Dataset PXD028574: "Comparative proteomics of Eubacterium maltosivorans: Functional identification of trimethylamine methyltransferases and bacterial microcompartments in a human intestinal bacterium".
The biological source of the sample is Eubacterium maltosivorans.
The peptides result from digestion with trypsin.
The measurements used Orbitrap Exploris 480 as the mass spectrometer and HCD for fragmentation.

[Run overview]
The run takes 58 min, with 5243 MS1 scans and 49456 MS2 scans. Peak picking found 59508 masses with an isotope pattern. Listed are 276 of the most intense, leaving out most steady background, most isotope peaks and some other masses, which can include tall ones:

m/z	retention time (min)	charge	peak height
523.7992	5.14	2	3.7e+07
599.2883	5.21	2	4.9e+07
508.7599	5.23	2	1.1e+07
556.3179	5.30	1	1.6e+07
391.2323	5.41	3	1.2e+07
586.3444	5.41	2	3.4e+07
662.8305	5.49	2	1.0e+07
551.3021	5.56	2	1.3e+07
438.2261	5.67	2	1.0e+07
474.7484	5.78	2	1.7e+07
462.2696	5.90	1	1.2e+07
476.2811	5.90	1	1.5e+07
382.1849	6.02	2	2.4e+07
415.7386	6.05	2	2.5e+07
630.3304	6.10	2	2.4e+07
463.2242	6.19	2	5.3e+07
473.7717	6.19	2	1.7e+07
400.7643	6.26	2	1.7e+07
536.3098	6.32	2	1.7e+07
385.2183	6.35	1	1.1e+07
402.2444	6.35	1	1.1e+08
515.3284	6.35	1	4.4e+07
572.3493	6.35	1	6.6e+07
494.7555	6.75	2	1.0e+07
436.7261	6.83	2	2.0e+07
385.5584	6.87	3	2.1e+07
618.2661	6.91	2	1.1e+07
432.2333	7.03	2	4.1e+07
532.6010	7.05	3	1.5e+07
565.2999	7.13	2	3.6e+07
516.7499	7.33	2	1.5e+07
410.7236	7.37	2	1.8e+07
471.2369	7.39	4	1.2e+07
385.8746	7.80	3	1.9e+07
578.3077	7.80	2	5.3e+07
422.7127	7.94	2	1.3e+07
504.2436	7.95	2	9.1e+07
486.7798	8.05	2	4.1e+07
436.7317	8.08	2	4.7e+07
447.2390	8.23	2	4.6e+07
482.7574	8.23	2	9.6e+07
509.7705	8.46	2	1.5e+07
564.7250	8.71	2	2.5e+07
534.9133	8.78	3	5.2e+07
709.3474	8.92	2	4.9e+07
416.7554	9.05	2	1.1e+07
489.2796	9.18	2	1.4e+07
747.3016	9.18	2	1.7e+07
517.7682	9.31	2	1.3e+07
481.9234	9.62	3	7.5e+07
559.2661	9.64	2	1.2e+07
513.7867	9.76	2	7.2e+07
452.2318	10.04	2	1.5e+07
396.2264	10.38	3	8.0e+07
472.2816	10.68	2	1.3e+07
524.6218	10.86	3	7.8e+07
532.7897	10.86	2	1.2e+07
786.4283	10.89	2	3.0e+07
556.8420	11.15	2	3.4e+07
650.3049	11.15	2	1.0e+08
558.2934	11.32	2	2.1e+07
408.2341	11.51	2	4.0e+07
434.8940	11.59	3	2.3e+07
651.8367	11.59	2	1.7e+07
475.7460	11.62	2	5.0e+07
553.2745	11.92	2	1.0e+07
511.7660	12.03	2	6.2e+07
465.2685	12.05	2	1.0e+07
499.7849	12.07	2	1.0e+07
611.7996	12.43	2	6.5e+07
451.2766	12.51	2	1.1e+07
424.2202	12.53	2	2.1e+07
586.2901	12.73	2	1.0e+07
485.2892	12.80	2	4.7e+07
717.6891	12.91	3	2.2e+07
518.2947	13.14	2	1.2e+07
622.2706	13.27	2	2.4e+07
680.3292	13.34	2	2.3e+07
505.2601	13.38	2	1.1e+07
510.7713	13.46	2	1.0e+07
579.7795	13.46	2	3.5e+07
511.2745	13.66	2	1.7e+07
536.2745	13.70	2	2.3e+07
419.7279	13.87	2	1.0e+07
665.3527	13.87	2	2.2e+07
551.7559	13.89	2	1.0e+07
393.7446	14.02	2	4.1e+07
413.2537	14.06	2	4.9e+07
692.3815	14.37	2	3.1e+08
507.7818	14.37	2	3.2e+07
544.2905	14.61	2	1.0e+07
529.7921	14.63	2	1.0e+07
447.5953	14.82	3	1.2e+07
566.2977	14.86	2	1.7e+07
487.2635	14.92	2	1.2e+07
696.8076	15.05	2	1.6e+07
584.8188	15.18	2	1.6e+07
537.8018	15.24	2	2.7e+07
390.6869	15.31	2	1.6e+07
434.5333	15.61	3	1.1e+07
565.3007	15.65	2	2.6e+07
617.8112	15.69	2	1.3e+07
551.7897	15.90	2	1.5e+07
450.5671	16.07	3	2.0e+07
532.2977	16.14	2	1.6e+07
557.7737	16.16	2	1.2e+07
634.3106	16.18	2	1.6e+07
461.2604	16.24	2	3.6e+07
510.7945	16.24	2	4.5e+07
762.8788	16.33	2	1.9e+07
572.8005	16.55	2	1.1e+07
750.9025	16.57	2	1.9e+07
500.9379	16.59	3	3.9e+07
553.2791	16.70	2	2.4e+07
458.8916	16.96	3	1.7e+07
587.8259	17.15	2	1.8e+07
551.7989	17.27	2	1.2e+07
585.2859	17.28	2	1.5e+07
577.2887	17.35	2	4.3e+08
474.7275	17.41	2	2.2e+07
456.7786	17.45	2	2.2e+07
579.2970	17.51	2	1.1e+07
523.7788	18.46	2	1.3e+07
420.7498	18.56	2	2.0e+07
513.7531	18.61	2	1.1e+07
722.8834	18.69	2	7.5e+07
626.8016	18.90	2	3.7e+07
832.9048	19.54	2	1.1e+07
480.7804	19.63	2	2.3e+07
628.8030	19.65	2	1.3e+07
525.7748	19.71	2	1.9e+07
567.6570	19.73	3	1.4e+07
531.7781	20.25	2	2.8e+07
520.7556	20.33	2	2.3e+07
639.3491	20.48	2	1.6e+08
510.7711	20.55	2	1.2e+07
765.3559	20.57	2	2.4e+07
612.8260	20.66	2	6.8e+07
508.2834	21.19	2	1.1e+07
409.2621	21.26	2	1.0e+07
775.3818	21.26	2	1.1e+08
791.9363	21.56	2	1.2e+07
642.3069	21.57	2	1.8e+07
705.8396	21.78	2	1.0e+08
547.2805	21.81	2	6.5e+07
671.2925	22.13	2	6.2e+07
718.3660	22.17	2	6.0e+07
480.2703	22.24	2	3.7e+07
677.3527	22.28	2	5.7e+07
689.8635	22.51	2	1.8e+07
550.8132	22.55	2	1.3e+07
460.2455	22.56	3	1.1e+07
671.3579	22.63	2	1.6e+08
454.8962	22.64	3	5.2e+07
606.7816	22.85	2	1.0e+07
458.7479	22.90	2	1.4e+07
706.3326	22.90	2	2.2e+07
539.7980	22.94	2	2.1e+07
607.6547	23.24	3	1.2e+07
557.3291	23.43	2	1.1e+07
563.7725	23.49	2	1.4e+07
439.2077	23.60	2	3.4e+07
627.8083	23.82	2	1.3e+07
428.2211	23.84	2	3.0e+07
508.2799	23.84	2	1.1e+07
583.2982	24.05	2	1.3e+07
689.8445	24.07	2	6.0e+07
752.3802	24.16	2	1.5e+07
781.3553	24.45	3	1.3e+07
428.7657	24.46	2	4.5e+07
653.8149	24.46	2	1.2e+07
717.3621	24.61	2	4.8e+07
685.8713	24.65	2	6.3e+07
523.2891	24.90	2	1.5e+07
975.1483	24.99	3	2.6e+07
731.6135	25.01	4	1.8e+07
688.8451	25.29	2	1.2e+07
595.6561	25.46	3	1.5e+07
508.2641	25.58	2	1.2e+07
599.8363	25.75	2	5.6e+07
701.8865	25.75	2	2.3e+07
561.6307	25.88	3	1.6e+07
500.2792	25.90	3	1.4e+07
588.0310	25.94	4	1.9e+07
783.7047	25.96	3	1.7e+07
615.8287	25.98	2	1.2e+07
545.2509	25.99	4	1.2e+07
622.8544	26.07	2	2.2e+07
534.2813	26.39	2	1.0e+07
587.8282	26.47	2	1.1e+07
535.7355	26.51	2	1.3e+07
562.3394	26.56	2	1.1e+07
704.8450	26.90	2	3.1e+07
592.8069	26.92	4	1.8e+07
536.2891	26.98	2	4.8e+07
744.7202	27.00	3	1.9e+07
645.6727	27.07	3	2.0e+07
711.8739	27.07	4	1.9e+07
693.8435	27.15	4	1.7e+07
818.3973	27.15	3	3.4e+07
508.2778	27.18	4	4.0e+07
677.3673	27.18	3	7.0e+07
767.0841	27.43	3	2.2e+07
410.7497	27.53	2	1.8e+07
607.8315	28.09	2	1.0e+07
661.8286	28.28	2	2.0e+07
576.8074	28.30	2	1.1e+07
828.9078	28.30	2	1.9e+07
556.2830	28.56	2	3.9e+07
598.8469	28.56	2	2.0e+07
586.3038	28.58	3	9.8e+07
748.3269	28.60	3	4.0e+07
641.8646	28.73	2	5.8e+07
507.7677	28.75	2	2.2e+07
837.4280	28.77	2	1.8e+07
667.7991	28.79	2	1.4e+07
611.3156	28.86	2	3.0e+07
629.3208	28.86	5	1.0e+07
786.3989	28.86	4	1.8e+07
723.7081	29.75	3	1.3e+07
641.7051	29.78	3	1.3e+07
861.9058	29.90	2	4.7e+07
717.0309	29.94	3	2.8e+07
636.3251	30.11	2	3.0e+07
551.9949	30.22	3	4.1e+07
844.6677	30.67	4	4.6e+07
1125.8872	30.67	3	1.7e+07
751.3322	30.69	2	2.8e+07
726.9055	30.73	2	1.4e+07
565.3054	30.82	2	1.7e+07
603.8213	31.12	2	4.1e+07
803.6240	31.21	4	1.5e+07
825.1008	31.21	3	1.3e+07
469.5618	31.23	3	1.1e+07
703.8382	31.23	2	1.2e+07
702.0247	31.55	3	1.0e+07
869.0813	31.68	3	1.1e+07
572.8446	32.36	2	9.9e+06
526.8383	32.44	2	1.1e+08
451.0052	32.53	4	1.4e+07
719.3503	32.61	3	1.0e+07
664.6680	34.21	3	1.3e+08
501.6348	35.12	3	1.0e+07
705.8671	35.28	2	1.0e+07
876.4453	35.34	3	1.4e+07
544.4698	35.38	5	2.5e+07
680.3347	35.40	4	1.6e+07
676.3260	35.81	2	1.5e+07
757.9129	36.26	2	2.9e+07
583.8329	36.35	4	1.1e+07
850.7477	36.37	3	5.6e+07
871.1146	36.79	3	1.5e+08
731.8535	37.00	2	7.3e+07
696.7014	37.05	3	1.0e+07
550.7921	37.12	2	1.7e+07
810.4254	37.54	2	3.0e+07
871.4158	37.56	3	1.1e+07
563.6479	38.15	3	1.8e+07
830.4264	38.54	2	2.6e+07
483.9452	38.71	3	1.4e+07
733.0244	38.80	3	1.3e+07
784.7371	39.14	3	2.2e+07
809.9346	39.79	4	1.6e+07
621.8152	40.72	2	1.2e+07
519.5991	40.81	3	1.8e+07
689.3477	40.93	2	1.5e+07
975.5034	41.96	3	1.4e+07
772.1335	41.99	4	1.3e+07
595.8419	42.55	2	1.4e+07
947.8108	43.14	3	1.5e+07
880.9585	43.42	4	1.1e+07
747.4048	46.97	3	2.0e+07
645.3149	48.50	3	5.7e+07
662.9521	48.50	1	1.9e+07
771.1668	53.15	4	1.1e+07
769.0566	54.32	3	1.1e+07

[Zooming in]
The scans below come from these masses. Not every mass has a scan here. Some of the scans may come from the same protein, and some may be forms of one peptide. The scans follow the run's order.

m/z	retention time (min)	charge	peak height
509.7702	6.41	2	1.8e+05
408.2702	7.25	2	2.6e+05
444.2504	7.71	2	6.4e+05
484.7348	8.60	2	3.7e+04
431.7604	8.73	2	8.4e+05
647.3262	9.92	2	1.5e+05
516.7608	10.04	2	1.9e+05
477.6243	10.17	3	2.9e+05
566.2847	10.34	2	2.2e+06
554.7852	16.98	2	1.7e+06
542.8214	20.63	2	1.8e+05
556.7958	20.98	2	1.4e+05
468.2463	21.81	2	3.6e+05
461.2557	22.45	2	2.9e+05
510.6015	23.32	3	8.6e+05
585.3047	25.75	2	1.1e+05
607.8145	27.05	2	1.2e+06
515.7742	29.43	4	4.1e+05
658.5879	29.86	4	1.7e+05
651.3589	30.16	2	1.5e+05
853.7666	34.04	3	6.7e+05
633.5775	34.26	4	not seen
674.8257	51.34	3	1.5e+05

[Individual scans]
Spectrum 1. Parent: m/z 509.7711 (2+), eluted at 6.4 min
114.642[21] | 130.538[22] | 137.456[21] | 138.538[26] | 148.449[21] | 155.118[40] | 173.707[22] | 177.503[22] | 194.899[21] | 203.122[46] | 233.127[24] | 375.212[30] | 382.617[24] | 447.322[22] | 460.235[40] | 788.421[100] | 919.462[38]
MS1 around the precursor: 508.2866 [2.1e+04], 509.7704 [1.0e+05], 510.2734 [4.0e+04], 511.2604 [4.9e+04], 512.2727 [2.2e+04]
Best match: VMNEELKR
Probability correct: 0.40
Other possibilities: none
Source protein: Aspartyl beta-hydroxylase (CPZ25_014835, A0A4P9CAE0), if the peptide is right
Peak annotations:
788.421  y6
919.462  y7
460.235  y7^2
203.122  a2

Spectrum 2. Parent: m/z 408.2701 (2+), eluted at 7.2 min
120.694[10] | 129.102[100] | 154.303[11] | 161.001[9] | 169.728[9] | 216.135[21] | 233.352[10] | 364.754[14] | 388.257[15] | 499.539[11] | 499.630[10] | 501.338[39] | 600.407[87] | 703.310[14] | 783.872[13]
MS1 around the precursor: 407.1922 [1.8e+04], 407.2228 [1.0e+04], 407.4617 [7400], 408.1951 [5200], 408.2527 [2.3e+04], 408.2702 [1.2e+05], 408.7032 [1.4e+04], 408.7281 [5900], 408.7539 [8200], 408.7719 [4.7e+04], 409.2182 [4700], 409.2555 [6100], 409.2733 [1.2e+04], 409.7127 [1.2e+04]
Best match: SKVIAGLK
Probability correct: 0.99
Other possibilities: none
Source protein: Small ribosomal subunit protein uS8 (rpsH, A0A4P9CAB1)
Peak annotations:
388.257  y4
501.338  y5
600.407  y6
364.754  y7^2
216.135  b2
129.102  y1-18

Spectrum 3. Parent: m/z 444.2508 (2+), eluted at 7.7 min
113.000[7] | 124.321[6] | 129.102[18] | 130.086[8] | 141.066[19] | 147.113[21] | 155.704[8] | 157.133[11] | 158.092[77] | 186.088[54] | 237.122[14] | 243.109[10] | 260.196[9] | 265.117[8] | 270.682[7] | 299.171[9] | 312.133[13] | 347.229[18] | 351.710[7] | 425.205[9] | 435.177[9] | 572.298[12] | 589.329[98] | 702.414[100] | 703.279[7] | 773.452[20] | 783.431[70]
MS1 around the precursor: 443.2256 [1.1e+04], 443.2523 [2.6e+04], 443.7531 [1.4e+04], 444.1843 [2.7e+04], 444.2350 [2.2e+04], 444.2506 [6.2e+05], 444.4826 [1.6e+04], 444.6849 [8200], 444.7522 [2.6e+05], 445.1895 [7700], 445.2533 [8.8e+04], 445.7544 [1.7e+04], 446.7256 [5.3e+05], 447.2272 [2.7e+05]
Best match: NAINQSIK
Probability correct: 0.99
Other possibilities: none
Source protein: Phosphate acyltransferase (plsX, A0A4P9CF13)
Peak annotations:
147.113  y1
260.196  y2
347.229  y3
589.329  y5
702.414  y6
351.710  y6^2
773.452  y7
186.088  b2
299.171  b3
129.102  y1-18
130.086  y1-17
572.298  y5-17
158.092  a2
243.109  internal NQ

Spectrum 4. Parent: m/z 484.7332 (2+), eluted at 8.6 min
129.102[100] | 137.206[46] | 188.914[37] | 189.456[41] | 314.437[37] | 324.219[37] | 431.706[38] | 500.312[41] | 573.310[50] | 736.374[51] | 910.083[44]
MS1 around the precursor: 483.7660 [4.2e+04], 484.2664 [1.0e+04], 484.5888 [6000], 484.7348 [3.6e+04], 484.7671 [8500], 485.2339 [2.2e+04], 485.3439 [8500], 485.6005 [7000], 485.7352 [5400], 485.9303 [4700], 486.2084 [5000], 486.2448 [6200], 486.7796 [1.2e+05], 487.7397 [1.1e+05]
Best match: MTYGQVNR
Probability correct: 0.90
Other possibilities: none
Source protein: Ribonuclease R (rnr, A0A4P9CF07)
Peak annotations:
573.310  y5
736.374  y6

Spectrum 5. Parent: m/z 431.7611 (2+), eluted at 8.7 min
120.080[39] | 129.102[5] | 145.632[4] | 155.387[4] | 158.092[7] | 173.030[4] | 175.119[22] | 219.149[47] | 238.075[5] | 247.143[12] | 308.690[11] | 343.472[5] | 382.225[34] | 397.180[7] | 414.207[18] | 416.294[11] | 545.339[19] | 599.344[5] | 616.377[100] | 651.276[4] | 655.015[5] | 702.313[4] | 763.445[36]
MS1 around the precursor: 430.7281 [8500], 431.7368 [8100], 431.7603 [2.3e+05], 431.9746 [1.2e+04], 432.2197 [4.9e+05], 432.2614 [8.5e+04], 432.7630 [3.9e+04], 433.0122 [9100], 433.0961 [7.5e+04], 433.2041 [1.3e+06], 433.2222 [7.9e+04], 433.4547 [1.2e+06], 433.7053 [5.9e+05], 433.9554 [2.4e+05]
Best match: VFAEKIR
Probability correct: 0.99
Other possibilities: none
Source protein: Aspartyl/glutamyl-tRNA(Asn/Gln) amidotransferase subunit B (gatB, A0A4P9CBZ1)
Peak annotations:
175.119  y1
416.294  y3
545.339  y4
616.377  y5
308.690  y5^2
763.445  y6
382.225  y6^2
247.143  b2
158.092  y1-17
599.344  y5-17
219.149  a2
120.080  imm F

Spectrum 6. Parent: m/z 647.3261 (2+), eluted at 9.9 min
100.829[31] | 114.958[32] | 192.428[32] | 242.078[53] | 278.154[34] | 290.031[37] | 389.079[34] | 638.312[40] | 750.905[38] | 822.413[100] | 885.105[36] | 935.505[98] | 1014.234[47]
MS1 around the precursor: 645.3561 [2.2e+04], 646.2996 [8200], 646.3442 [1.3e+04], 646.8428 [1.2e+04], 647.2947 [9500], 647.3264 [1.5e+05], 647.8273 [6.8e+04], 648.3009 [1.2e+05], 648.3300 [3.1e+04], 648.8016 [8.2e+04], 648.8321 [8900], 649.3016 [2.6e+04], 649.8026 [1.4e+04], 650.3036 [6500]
Best match: GSDVLGTRTEMK
Probability correct: 0.90
Other possibilities: none
Source protein: Aspartyl/glutamyl-tRNA(Asn/Gln) amidotransferase subunit B (gatB, A0A4P9CBZ1)
Peak annotations:
278.154  y2
822.413  y7
935.505  y8
242.078  b3-18
638.312  precursor-18^2

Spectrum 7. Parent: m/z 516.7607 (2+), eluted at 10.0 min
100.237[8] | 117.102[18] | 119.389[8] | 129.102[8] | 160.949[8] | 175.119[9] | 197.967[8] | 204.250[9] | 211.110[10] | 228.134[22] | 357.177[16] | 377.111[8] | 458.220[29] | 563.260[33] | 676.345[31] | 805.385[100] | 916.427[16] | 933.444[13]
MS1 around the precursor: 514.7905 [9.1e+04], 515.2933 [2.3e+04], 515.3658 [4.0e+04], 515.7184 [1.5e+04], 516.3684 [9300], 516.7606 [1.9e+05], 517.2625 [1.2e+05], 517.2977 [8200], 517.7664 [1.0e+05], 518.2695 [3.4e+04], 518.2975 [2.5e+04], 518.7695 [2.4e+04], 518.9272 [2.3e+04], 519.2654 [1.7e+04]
Best match: VQEIMQER
Probability correct: 0.99
Other possibilities: none
Source protein: HDIG domain-containing protein (CPZ25_017675, A0A4V1GMF2)
Peak annotations:
175.119  y1
563.260  y4
676.345  y5
805.385  y6
933.444  y7
228.134  b2
357.177  b3
916.427  y7-17
458.220  y7-18^2
211.110  b2-17

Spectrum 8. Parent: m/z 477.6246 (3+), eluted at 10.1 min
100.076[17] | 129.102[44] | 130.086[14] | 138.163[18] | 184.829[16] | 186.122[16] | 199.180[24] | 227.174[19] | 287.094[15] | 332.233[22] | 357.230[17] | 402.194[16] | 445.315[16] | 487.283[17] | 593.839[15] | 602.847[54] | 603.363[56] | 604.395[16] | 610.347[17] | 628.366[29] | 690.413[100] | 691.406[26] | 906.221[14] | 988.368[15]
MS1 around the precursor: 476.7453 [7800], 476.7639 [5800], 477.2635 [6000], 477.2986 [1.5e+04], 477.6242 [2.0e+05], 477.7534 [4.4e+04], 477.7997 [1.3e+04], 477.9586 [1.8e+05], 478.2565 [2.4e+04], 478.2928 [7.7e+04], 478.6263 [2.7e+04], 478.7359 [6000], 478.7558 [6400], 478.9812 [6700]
Best match: LIKDGTISGTIGKK
Probability correct: 0.90
Other possibilities: none
Source protein: Aspartyl/glutamyl-tRNA(Asn/Gln) amidotransferase subunit B (gatB, A0A4P9CBZ1)
Peak annotations:
332.233  y3
445.315  y4
690.413  y7
602.847  y12^2
227.174  b2
628.366  b6
129.102  y1-18
130.086  y1-17
593.839  y12-18^2
610.347  b6-18
199.180  a2
186.122  internal GK
402.194  internal KDGT

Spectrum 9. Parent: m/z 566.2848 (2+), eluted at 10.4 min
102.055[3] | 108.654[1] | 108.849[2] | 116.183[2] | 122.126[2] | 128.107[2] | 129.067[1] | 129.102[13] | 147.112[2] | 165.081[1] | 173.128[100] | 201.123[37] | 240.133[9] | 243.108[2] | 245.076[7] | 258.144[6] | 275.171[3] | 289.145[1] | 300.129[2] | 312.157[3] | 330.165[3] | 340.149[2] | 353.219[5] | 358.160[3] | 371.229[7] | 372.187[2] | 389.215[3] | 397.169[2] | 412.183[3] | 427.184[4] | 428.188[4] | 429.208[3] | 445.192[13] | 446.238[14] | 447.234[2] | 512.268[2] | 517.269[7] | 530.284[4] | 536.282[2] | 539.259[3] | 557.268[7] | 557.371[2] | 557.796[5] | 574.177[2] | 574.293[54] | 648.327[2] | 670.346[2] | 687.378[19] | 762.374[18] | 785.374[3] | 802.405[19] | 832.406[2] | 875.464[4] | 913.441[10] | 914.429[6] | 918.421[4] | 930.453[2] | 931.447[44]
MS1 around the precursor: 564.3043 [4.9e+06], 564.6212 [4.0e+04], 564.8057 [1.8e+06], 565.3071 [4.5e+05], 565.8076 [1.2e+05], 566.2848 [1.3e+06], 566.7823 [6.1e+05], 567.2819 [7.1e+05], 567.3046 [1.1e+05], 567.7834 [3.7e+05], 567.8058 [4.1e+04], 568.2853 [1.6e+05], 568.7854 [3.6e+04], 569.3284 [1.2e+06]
Best match: SIEDIGAGNQK
Probability correct: 0.99
Other possibilities: none
Source protein: Aspartyl/glutamyl-tRNA(Asn/Gln) amidotransferase subunit B (gatB, A0A4P9CBZ1)
Peak annotations:
147.112  y1
275.171  y2
389.215  y3
446.238  y4
517.269  y5
574.293  y6
687.378  y7
802.405  y8
931.447  y9
201.123  b2
330.165  b3
445.192  b4
129.102  y1-18
258.144  y2-17
372.187  y3-17
429.208  y4-17
557.268  y6-17
670.346  y7-17
785.374  y8-17
913.441  y9-18
312.157  b3-18
427.184  b4-18
173.128  a2
129.067  internal GA
243.108  internal NQ
245.076  internal ED
300.129  internal GNQ
340.149  internal IED-18
358.160  internal IED
102.055  imm E

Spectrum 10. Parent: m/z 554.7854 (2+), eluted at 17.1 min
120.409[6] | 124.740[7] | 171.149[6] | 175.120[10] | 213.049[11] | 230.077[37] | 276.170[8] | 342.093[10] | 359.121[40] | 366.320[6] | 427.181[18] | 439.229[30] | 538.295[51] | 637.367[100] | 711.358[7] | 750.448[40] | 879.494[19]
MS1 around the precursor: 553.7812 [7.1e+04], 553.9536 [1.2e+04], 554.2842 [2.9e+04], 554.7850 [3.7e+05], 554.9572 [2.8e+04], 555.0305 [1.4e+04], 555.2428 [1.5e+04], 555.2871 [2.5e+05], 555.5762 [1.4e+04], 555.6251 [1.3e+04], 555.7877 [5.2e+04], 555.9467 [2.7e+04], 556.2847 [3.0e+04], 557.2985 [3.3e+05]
Best match: DNEIVVYTR
Probability correct: 0.99
Other possibilities: none
Source protein: XRE family transcriptional regulator (CPZ25_005370, A0A4P9C5X8)
Peak annotations:
175.120  y1
276.170  y2
439.229  y3
538.295  y4
637.367  y5
750.448  y6
879.494  y7
230.077  b2
359.121  b3
213.049  b2-17
342.093  b3-17

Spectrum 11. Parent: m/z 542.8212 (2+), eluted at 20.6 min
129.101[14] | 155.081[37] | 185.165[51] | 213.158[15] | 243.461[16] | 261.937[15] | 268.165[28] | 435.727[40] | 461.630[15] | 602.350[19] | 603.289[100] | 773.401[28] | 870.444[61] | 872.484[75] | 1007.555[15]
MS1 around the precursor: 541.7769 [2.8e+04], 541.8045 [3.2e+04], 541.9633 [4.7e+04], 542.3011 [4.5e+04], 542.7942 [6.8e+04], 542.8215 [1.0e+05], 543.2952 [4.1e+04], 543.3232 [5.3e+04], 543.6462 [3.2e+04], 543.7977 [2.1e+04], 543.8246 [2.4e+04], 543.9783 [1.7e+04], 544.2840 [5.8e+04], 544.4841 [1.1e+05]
Best match: IVGNVLDGVAK
Probability correct: 0.60
Other possibilities: none
Source protein: Carbohydrate kinase (CPZ25_015155, A0A4P9CAK0), if the peptide is right
Peak annotations:
602.350  y6
872.484  y9
213.158  b2
129.101  y1-18
185.165  a2

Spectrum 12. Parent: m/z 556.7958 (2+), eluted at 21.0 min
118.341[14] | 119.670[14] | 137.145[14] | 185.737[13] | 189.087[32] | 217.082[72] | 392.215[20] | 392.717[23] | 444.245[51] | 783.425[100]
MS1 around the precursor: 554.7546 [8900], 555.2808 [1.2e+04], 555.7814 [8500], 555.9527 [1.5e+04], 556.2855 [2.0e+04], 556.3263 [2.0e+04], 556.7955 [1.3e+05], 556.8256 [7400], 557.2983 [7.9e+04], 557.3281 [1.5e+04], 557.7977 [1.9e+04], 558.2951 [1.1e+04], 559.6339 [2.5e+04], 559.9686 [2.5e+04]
Best match: SELPELPEAK
Probability correct: 0.90
Other possibilities: none
Source protein: Aspartyl/glutamyl-tRNA(Asn/Gln) amidotransferase subunit B (gatB, A0A4P9CBZ1)
Peak annotations:
444.245  y4
783.425  y7
392.215  y7^2
217.082  b2
189.087  a2

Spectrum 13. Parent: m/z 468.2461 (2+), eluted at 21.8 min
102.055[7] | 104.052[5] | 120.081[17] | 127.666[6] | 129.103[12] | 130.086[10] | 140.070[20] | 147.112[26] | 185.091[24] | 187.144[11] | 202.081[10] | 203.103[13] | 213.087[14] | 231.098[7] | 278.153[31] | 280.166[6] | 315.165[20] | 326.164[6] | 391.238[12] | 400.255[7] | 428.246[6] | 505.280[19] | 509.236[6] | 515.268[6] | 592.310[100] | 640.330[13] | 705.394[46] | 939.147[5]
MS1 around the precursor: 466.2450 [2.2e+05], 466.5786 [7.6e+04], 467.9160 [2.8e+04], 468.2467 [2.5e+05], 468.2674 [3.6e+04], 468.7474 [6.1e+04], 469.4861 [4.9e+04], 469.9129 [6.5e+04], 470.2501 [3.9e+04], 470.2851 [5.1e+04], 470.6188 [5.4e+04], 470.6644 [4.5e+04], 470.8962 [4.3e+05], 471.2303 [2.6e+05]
Best match: [+42.0106]-STLKADMK
Probability correct: 0.80
Other possibilities: none
Source protein: TetR/AcrR family transcriptional regulator (CPZ25_000410, A0A4V1GLH7), if the peptide is right
Peak annotations:
147.112  y1
278.153  y2
592.310  y5
705.394  y6
231.098  b2
129.103  y1-18
130.086  y1-17
213.087  b2-18
640.330  b6-18
102.055  a1
203.103  a2
315.165  internal KAD
428.246  internal LKAD
104.052  imm M

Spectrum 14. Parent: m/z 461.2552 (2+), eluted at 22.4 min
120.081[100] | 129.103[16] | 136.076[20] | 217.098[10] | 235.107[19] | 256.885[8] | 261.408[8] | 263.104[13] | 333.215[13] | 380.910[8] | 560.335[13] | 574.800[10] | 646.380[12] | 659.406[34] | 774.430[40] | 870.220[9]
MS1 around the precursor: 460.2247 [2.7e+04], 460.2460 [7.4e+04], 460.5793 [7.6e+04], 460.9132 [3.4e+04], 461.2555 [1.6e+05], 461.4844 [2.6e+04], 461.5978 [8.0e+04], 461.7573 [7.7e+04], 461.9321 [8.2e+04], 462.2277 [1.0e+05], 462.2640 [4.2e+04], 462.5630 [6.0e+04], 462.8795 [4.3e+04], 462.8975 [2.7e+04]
Best match: FDVNLSVK
Probability correct: 0.99
Other possibilities: none
Source protein: Aspartyl/glutamyl-tRNA(Asn/Gln) amidotransferase subunit B (gatB, A0A4P9CBZ1)
Peak annotations:
333.215  y3
560.335  y5
659.406  y6
774.430  y7
263.104  b2
129.103  y1-18
235.107  a2
120.081  imm F

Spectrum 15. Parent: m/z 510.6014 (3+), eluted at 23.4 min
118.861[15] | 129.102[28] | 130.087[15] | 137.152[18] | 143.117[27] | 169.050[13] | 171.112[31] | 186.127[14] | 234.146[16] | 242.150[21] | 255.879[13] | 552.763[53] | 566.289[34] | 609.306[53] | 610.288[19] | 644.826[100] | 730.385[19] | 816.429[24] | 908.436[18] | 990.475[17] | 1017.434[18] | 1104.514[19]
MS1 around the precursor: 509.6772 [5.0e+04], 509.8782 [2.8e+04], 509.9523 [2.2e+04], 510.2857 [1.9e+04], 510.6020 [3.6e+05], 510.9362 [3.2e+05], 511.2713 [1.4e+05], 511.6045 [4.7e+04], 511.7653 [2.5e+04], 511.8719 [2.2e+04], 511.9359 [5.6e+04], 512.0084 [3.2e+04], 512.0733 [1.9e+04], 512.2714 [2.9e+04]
Best match: AGLALNC[+71.0371]HIANFSK
Probability correct: 0.90
Other possibilities: none
Source protein: Aspartyl/glutamyl-tRNA(Asn/Gln) amidotransferase subunit B (gatB, A0A4P9CBZ1)
Peak annotations:
234.146  y2
566.289  y5
816.429  y7
990.475  y8
1104.514  y9
552.763  y9^2
609.306  y10^2
644.826  y11^2
242.150  b3
129.102  y1-18
130.087  y1-17
143.117  internal GL-28
171.112  internal GL

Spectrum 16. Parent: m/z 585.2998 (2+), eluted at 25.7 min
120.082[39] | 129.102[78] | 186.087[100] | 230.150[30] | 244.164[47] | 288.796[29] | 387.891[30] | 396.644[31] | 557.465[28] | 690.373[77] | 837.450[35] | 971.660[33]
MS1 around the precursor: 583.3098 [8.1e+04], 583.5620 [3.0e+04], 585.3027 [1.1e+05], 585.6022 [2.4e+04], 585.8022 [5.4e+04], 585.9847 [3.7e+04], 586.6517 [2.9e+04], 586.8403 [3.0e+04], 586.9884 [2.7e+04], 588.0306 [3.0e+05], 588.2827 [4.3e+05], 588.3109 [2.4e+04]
Best match: ANFFGISANTK
Probability correct: 0.90
Other possibilities: none
Source protein: Carbohydrate kinase (CPZ25_015155, A0A4P9CAK0)
Peak annotations:
690.373  y7
837.450  y8
186.087  b2
129.102  y1-18
230.150  y2-18
120.082  imm F

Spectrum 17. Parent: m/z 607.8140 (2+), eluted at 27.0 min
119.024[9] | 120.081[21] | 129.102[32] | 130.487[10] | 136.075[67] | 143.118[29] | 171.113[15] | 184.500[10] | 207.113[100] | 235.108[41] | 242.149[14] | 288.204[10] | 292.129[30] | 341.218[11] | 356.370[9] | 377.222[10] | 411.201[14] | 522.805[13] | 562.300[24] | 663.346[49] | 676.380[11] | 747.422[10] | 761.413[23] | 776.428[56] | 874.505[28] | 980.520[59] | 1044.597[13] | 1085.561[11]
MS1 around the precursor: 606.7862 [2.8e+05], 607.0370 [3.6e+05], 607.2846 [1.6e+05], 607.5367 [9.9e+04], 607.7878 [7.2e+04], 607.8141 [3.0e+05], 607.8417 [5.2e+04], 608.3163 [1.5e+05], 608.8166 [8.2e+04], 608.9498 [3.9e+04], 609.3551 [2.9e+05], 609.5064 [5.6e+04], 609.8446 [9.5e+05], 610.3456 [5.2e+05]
Best match: AYGFLTGQVMK
Probability correct: 0.99
Other possibilities: none
Source protein: Aspartyl/glutamyl-tRNA(Asn/Gln) amidotransferase subunit B (gatB, A0A4P9CBZ1)
Peak annotations:
377.222  y3
562.300  y5
663.346  y6
776.428  y7
980.520  y9
235.108  b2
292.129  b3
129.102  y1-18
207.113  a2
120.081  imm F
136.075  imm Y

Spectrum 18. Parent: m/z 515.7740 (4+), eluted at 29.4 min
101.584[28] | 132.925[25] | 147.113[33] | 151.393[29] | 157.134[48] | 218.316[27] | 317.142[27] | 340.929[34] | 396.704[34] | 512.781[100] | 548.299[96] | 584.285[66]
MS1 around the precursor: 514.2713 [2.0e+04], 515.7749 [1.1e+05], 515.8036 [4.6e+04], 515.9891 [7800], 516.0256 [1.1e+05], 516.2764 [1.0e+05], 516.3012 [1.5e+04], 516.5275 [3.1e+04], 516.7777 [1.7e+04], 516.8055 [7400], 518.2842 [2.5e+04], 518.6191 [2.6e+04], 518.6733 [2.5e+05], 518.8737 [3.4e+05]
Best match: IHFGEPGNIAYLRPNFSK
Probability correct: 0.60
Other possibilities: none
Source protein: DUF362 domain-containing protein (CPZ25_005940, A0A2A5T8E3), if the peptide is right
Peak annotations:
147.113  y1
512.781  y8^2
548.299  y9^2
584.285  b5

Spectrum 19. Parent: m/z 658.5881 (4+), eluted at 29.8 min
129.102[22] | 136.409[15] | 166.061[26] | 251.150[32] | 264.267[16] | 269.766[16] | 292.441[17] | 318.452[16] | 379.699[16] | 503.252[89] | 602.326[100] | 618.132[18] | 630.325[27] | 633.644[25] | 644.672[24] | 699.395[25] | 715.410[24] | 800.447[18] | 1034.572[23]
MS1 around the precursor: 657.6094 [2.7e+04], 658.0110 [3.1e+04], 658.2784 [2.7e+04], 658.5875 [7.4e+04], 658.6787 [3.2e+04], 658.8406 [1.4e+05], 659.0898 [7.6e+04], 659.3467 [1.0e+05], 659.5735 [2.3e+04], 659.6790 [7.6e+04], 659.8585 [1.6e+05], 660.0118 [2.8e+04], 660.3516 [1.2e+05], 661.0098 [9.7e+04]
Best match: IHIEEDAGKLLHESADGTLVDVNR
Probability correct: 0.60
Other possibilities: none
Source protein: Aspartyl/glutamyl-tRNA(Asn/Gln) amidotransferase subunit B (gatB, A0A4P9CBZ1), if the peptide is right
Peak annotations:
503.252  y4
602.326  y5
715.410  y6
251.150  b2

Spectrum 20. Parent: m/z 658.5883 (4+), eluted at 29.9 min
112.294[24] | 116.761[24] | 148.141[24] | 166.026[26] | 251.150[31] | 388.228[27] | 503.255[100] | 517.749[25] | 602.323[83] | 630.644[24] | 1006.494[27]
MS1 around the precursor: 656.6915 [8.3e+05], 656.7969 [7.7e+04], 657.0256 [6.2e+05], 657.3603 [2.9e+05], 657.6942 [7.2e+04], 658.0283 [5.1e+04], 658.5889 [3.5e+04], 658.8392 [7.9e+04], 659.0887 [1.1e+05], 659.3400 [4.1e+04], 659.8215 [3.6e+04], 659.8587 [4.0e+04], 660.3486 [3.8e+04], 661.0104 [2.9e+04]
Best match: IHIEEDAGKLLHESADGTLVDVNR
Probability correct: 0.60
Other possibilities: none
Source protein: Aspartyl/glutamyl-tRNA(Asn/Gln) amidotransferase subunit B (gatB, A0A4P9CBZ1), if the peptide is right
Peak annotations:
388.228  y3
503.255  y4
602.323  y5
251.150  b2
1006.494  b19-18^2

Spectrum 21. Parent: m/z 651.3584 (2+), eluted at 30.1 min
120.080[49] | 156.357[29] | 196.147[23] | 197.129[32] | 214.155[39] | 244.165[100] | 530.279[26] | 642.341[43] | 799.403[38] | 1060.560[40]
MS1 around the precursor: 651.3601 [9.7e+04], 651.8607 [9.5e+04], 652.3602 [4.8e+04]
Best match: QIDFEIAQIPK
Probability correct: 0.60
Other possibilities: none
Source protein: Ribonuclease R (rnr, A0A4P9CF07), if the peptide is right
Peak annotations:
244.165  y2
1060.560  y9
799.403  b7-18
214.155  a2
642.341  precursor-18^2
120.080  imm F

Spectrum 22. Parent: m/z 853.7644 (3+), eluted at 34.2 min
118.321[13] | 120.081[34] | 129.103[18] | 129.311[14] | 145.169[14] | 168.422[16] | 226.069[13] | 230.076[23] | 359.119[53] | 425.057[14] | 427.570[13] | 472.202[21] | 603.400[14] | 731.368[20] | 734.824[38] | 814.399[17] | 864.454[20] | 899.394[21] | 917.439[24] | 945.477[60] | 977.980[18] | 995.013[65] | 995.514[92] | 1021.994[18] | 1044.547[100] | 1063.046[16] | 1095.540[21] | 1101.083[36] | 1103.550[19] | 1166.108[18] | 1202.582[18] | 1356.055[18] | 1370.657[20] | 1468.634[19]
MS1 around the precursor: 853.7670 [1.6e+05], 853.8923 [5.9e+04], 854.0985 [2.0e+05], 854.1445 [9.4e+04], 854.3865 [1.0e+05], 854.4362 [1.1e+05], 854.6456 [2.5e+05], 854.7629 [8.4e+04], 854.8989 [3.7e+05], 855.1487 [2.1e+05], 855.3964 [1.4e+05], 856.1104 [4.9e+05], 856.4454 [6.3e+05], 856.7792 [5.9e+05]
Best match: DNEIVVYTRVPAGVEWANIEER
Probability correct: 0.90
Other possibilities: none
Source protein: XRE family transcriptional regulator (CPZ25_005370, A0A4P9C5X8)
Peak annotations:
731.368  y6
917.439  y7
1202.582  y10
1370.657  y12
945.477  y16^2
995.013  y17^2
1044.547  y18^2
1101.083  y19^2
230.076  b2
359.119  b3
472.202  b4
995.514  y17^2 M+1

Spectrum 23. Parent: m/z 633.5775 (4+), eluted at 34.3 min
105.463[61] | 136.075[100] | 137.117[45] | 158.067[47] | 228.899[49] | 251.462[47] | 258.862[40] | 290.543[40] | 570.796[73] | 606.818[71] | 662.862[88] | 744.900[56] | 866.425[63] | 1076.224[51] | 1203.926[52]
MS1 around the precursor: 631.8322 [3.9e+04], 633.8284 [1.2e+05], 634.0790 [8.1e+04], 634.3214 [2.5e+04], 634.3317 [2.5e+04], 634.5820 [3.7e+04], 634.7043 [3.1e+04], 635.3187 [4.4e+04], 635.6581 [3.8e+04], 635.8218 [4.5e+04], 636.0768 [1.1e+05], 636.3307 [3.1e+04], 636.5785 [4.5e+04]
Best match: IYRPRPDQNAIYEDIYTLYK
Probability correct: 0.60
Other possibilities: none
Source protein: Carbohydrate kinase (CPZ25_015155, A0A4P9CAK0), if the peptide is right
Peak annotations:
570.796  b9^2
662.862  b11^2
866.425  b14^2
136.075  imm Y

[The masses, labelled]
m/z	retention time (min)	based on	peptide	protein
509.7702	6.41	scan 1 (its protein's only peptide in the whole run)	VMNEELKR (only a guess)	Aspartyl beta-hydroxylase (A0A4P9CAE0), if the peptide is right (rests on one peptide)
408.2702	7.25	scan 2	SKVIAGLK	rpsH
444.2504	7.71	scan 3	NAINQSIK	plsX
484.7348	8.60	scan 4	MTYGQVNR	rnr
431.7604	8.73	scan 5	VFAEKIR	gatB
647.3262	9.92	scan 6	GSDVLGTRTEMK	gatB
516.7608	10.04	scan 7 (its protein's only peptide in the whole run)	VQEIMQER	HDIG domain-containing protein (A0A4V1GMF2) (rests on one peptide)
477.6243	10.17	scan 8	LIKDGTISGTIGKK	gatB
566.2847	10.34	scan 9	SIEDIGAGNQK	gatB
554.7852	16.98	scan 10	DNEIVVYTR	XRE family transcriptional regulator (A0A4P9C5X8)
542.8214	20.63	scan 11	IVGNVLDGVAK (uncertain)	Carbohydrate kinase (A0A4P9CAK0), if the peptide is right
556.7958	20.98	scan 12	SELPELPEAK	gatB
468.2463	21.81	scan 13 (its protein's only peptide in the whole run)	[+42.0106]-STLKADMK (uncertain)	TetR/AcrR family transcriptional regulator (A0A4V1GLH7), if the peptide is right (rests on one peptide)
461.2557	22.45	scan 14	FDVNLSVK	gatB
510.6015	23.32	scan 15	AGLALNC[+71.0371]HIANFSK	gatB
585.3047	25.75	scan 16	ANFFGISANTK	Carbohydrate kinase (A0A4P9CAK0)
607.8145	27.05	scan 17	AYGFLTGQVMK	gatB
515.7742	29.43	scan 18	IHFGEPGNIAYLRPNFSK (uncertain)	DUF362 domain-containing protein (A0A2A5T8E3), if the peptide is right
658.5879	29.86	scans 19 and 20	IHIEEDAGKLLHESADGTLVDVNR (uncertain)	gatB, if the peptide is right
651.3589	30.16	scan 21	QIDFEIAQIPK (uncertain)	rnr, if the peptide is right
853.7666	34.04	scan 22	DNEIVVYTRVPAGVEWANIEER	XRE family transcriptional regulator (A0A4P9C5X8)
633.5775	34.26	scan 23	IYRPRPDQNAIYEDIYTLYK (uncertain)	Carbohydrate kinase (A0A4P9CAK0), if the peptide is right
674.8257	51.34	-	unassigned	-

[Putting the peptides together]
- Scans 5, 6, 8, 9, 12, 14, 15 and 17: 8 peptides of Aspartyl/glutamyl-tRNA(Asn/Gln) amidotransferase subunit B (gatB, A0A4P9CBZ1). These scans cover residues 62-75, 166-172, 192-199, 202-213, 291-300, 376-389 and 433-454 of its 479 residues. Scans 19 and 20 may belong here too.
- Scans 10 and 22: 2 peptides of XRE family transcriptional regulator (CPZ25_005370, A0A4P9C5X8). These scans cover residues 69-90 of its 197 residues.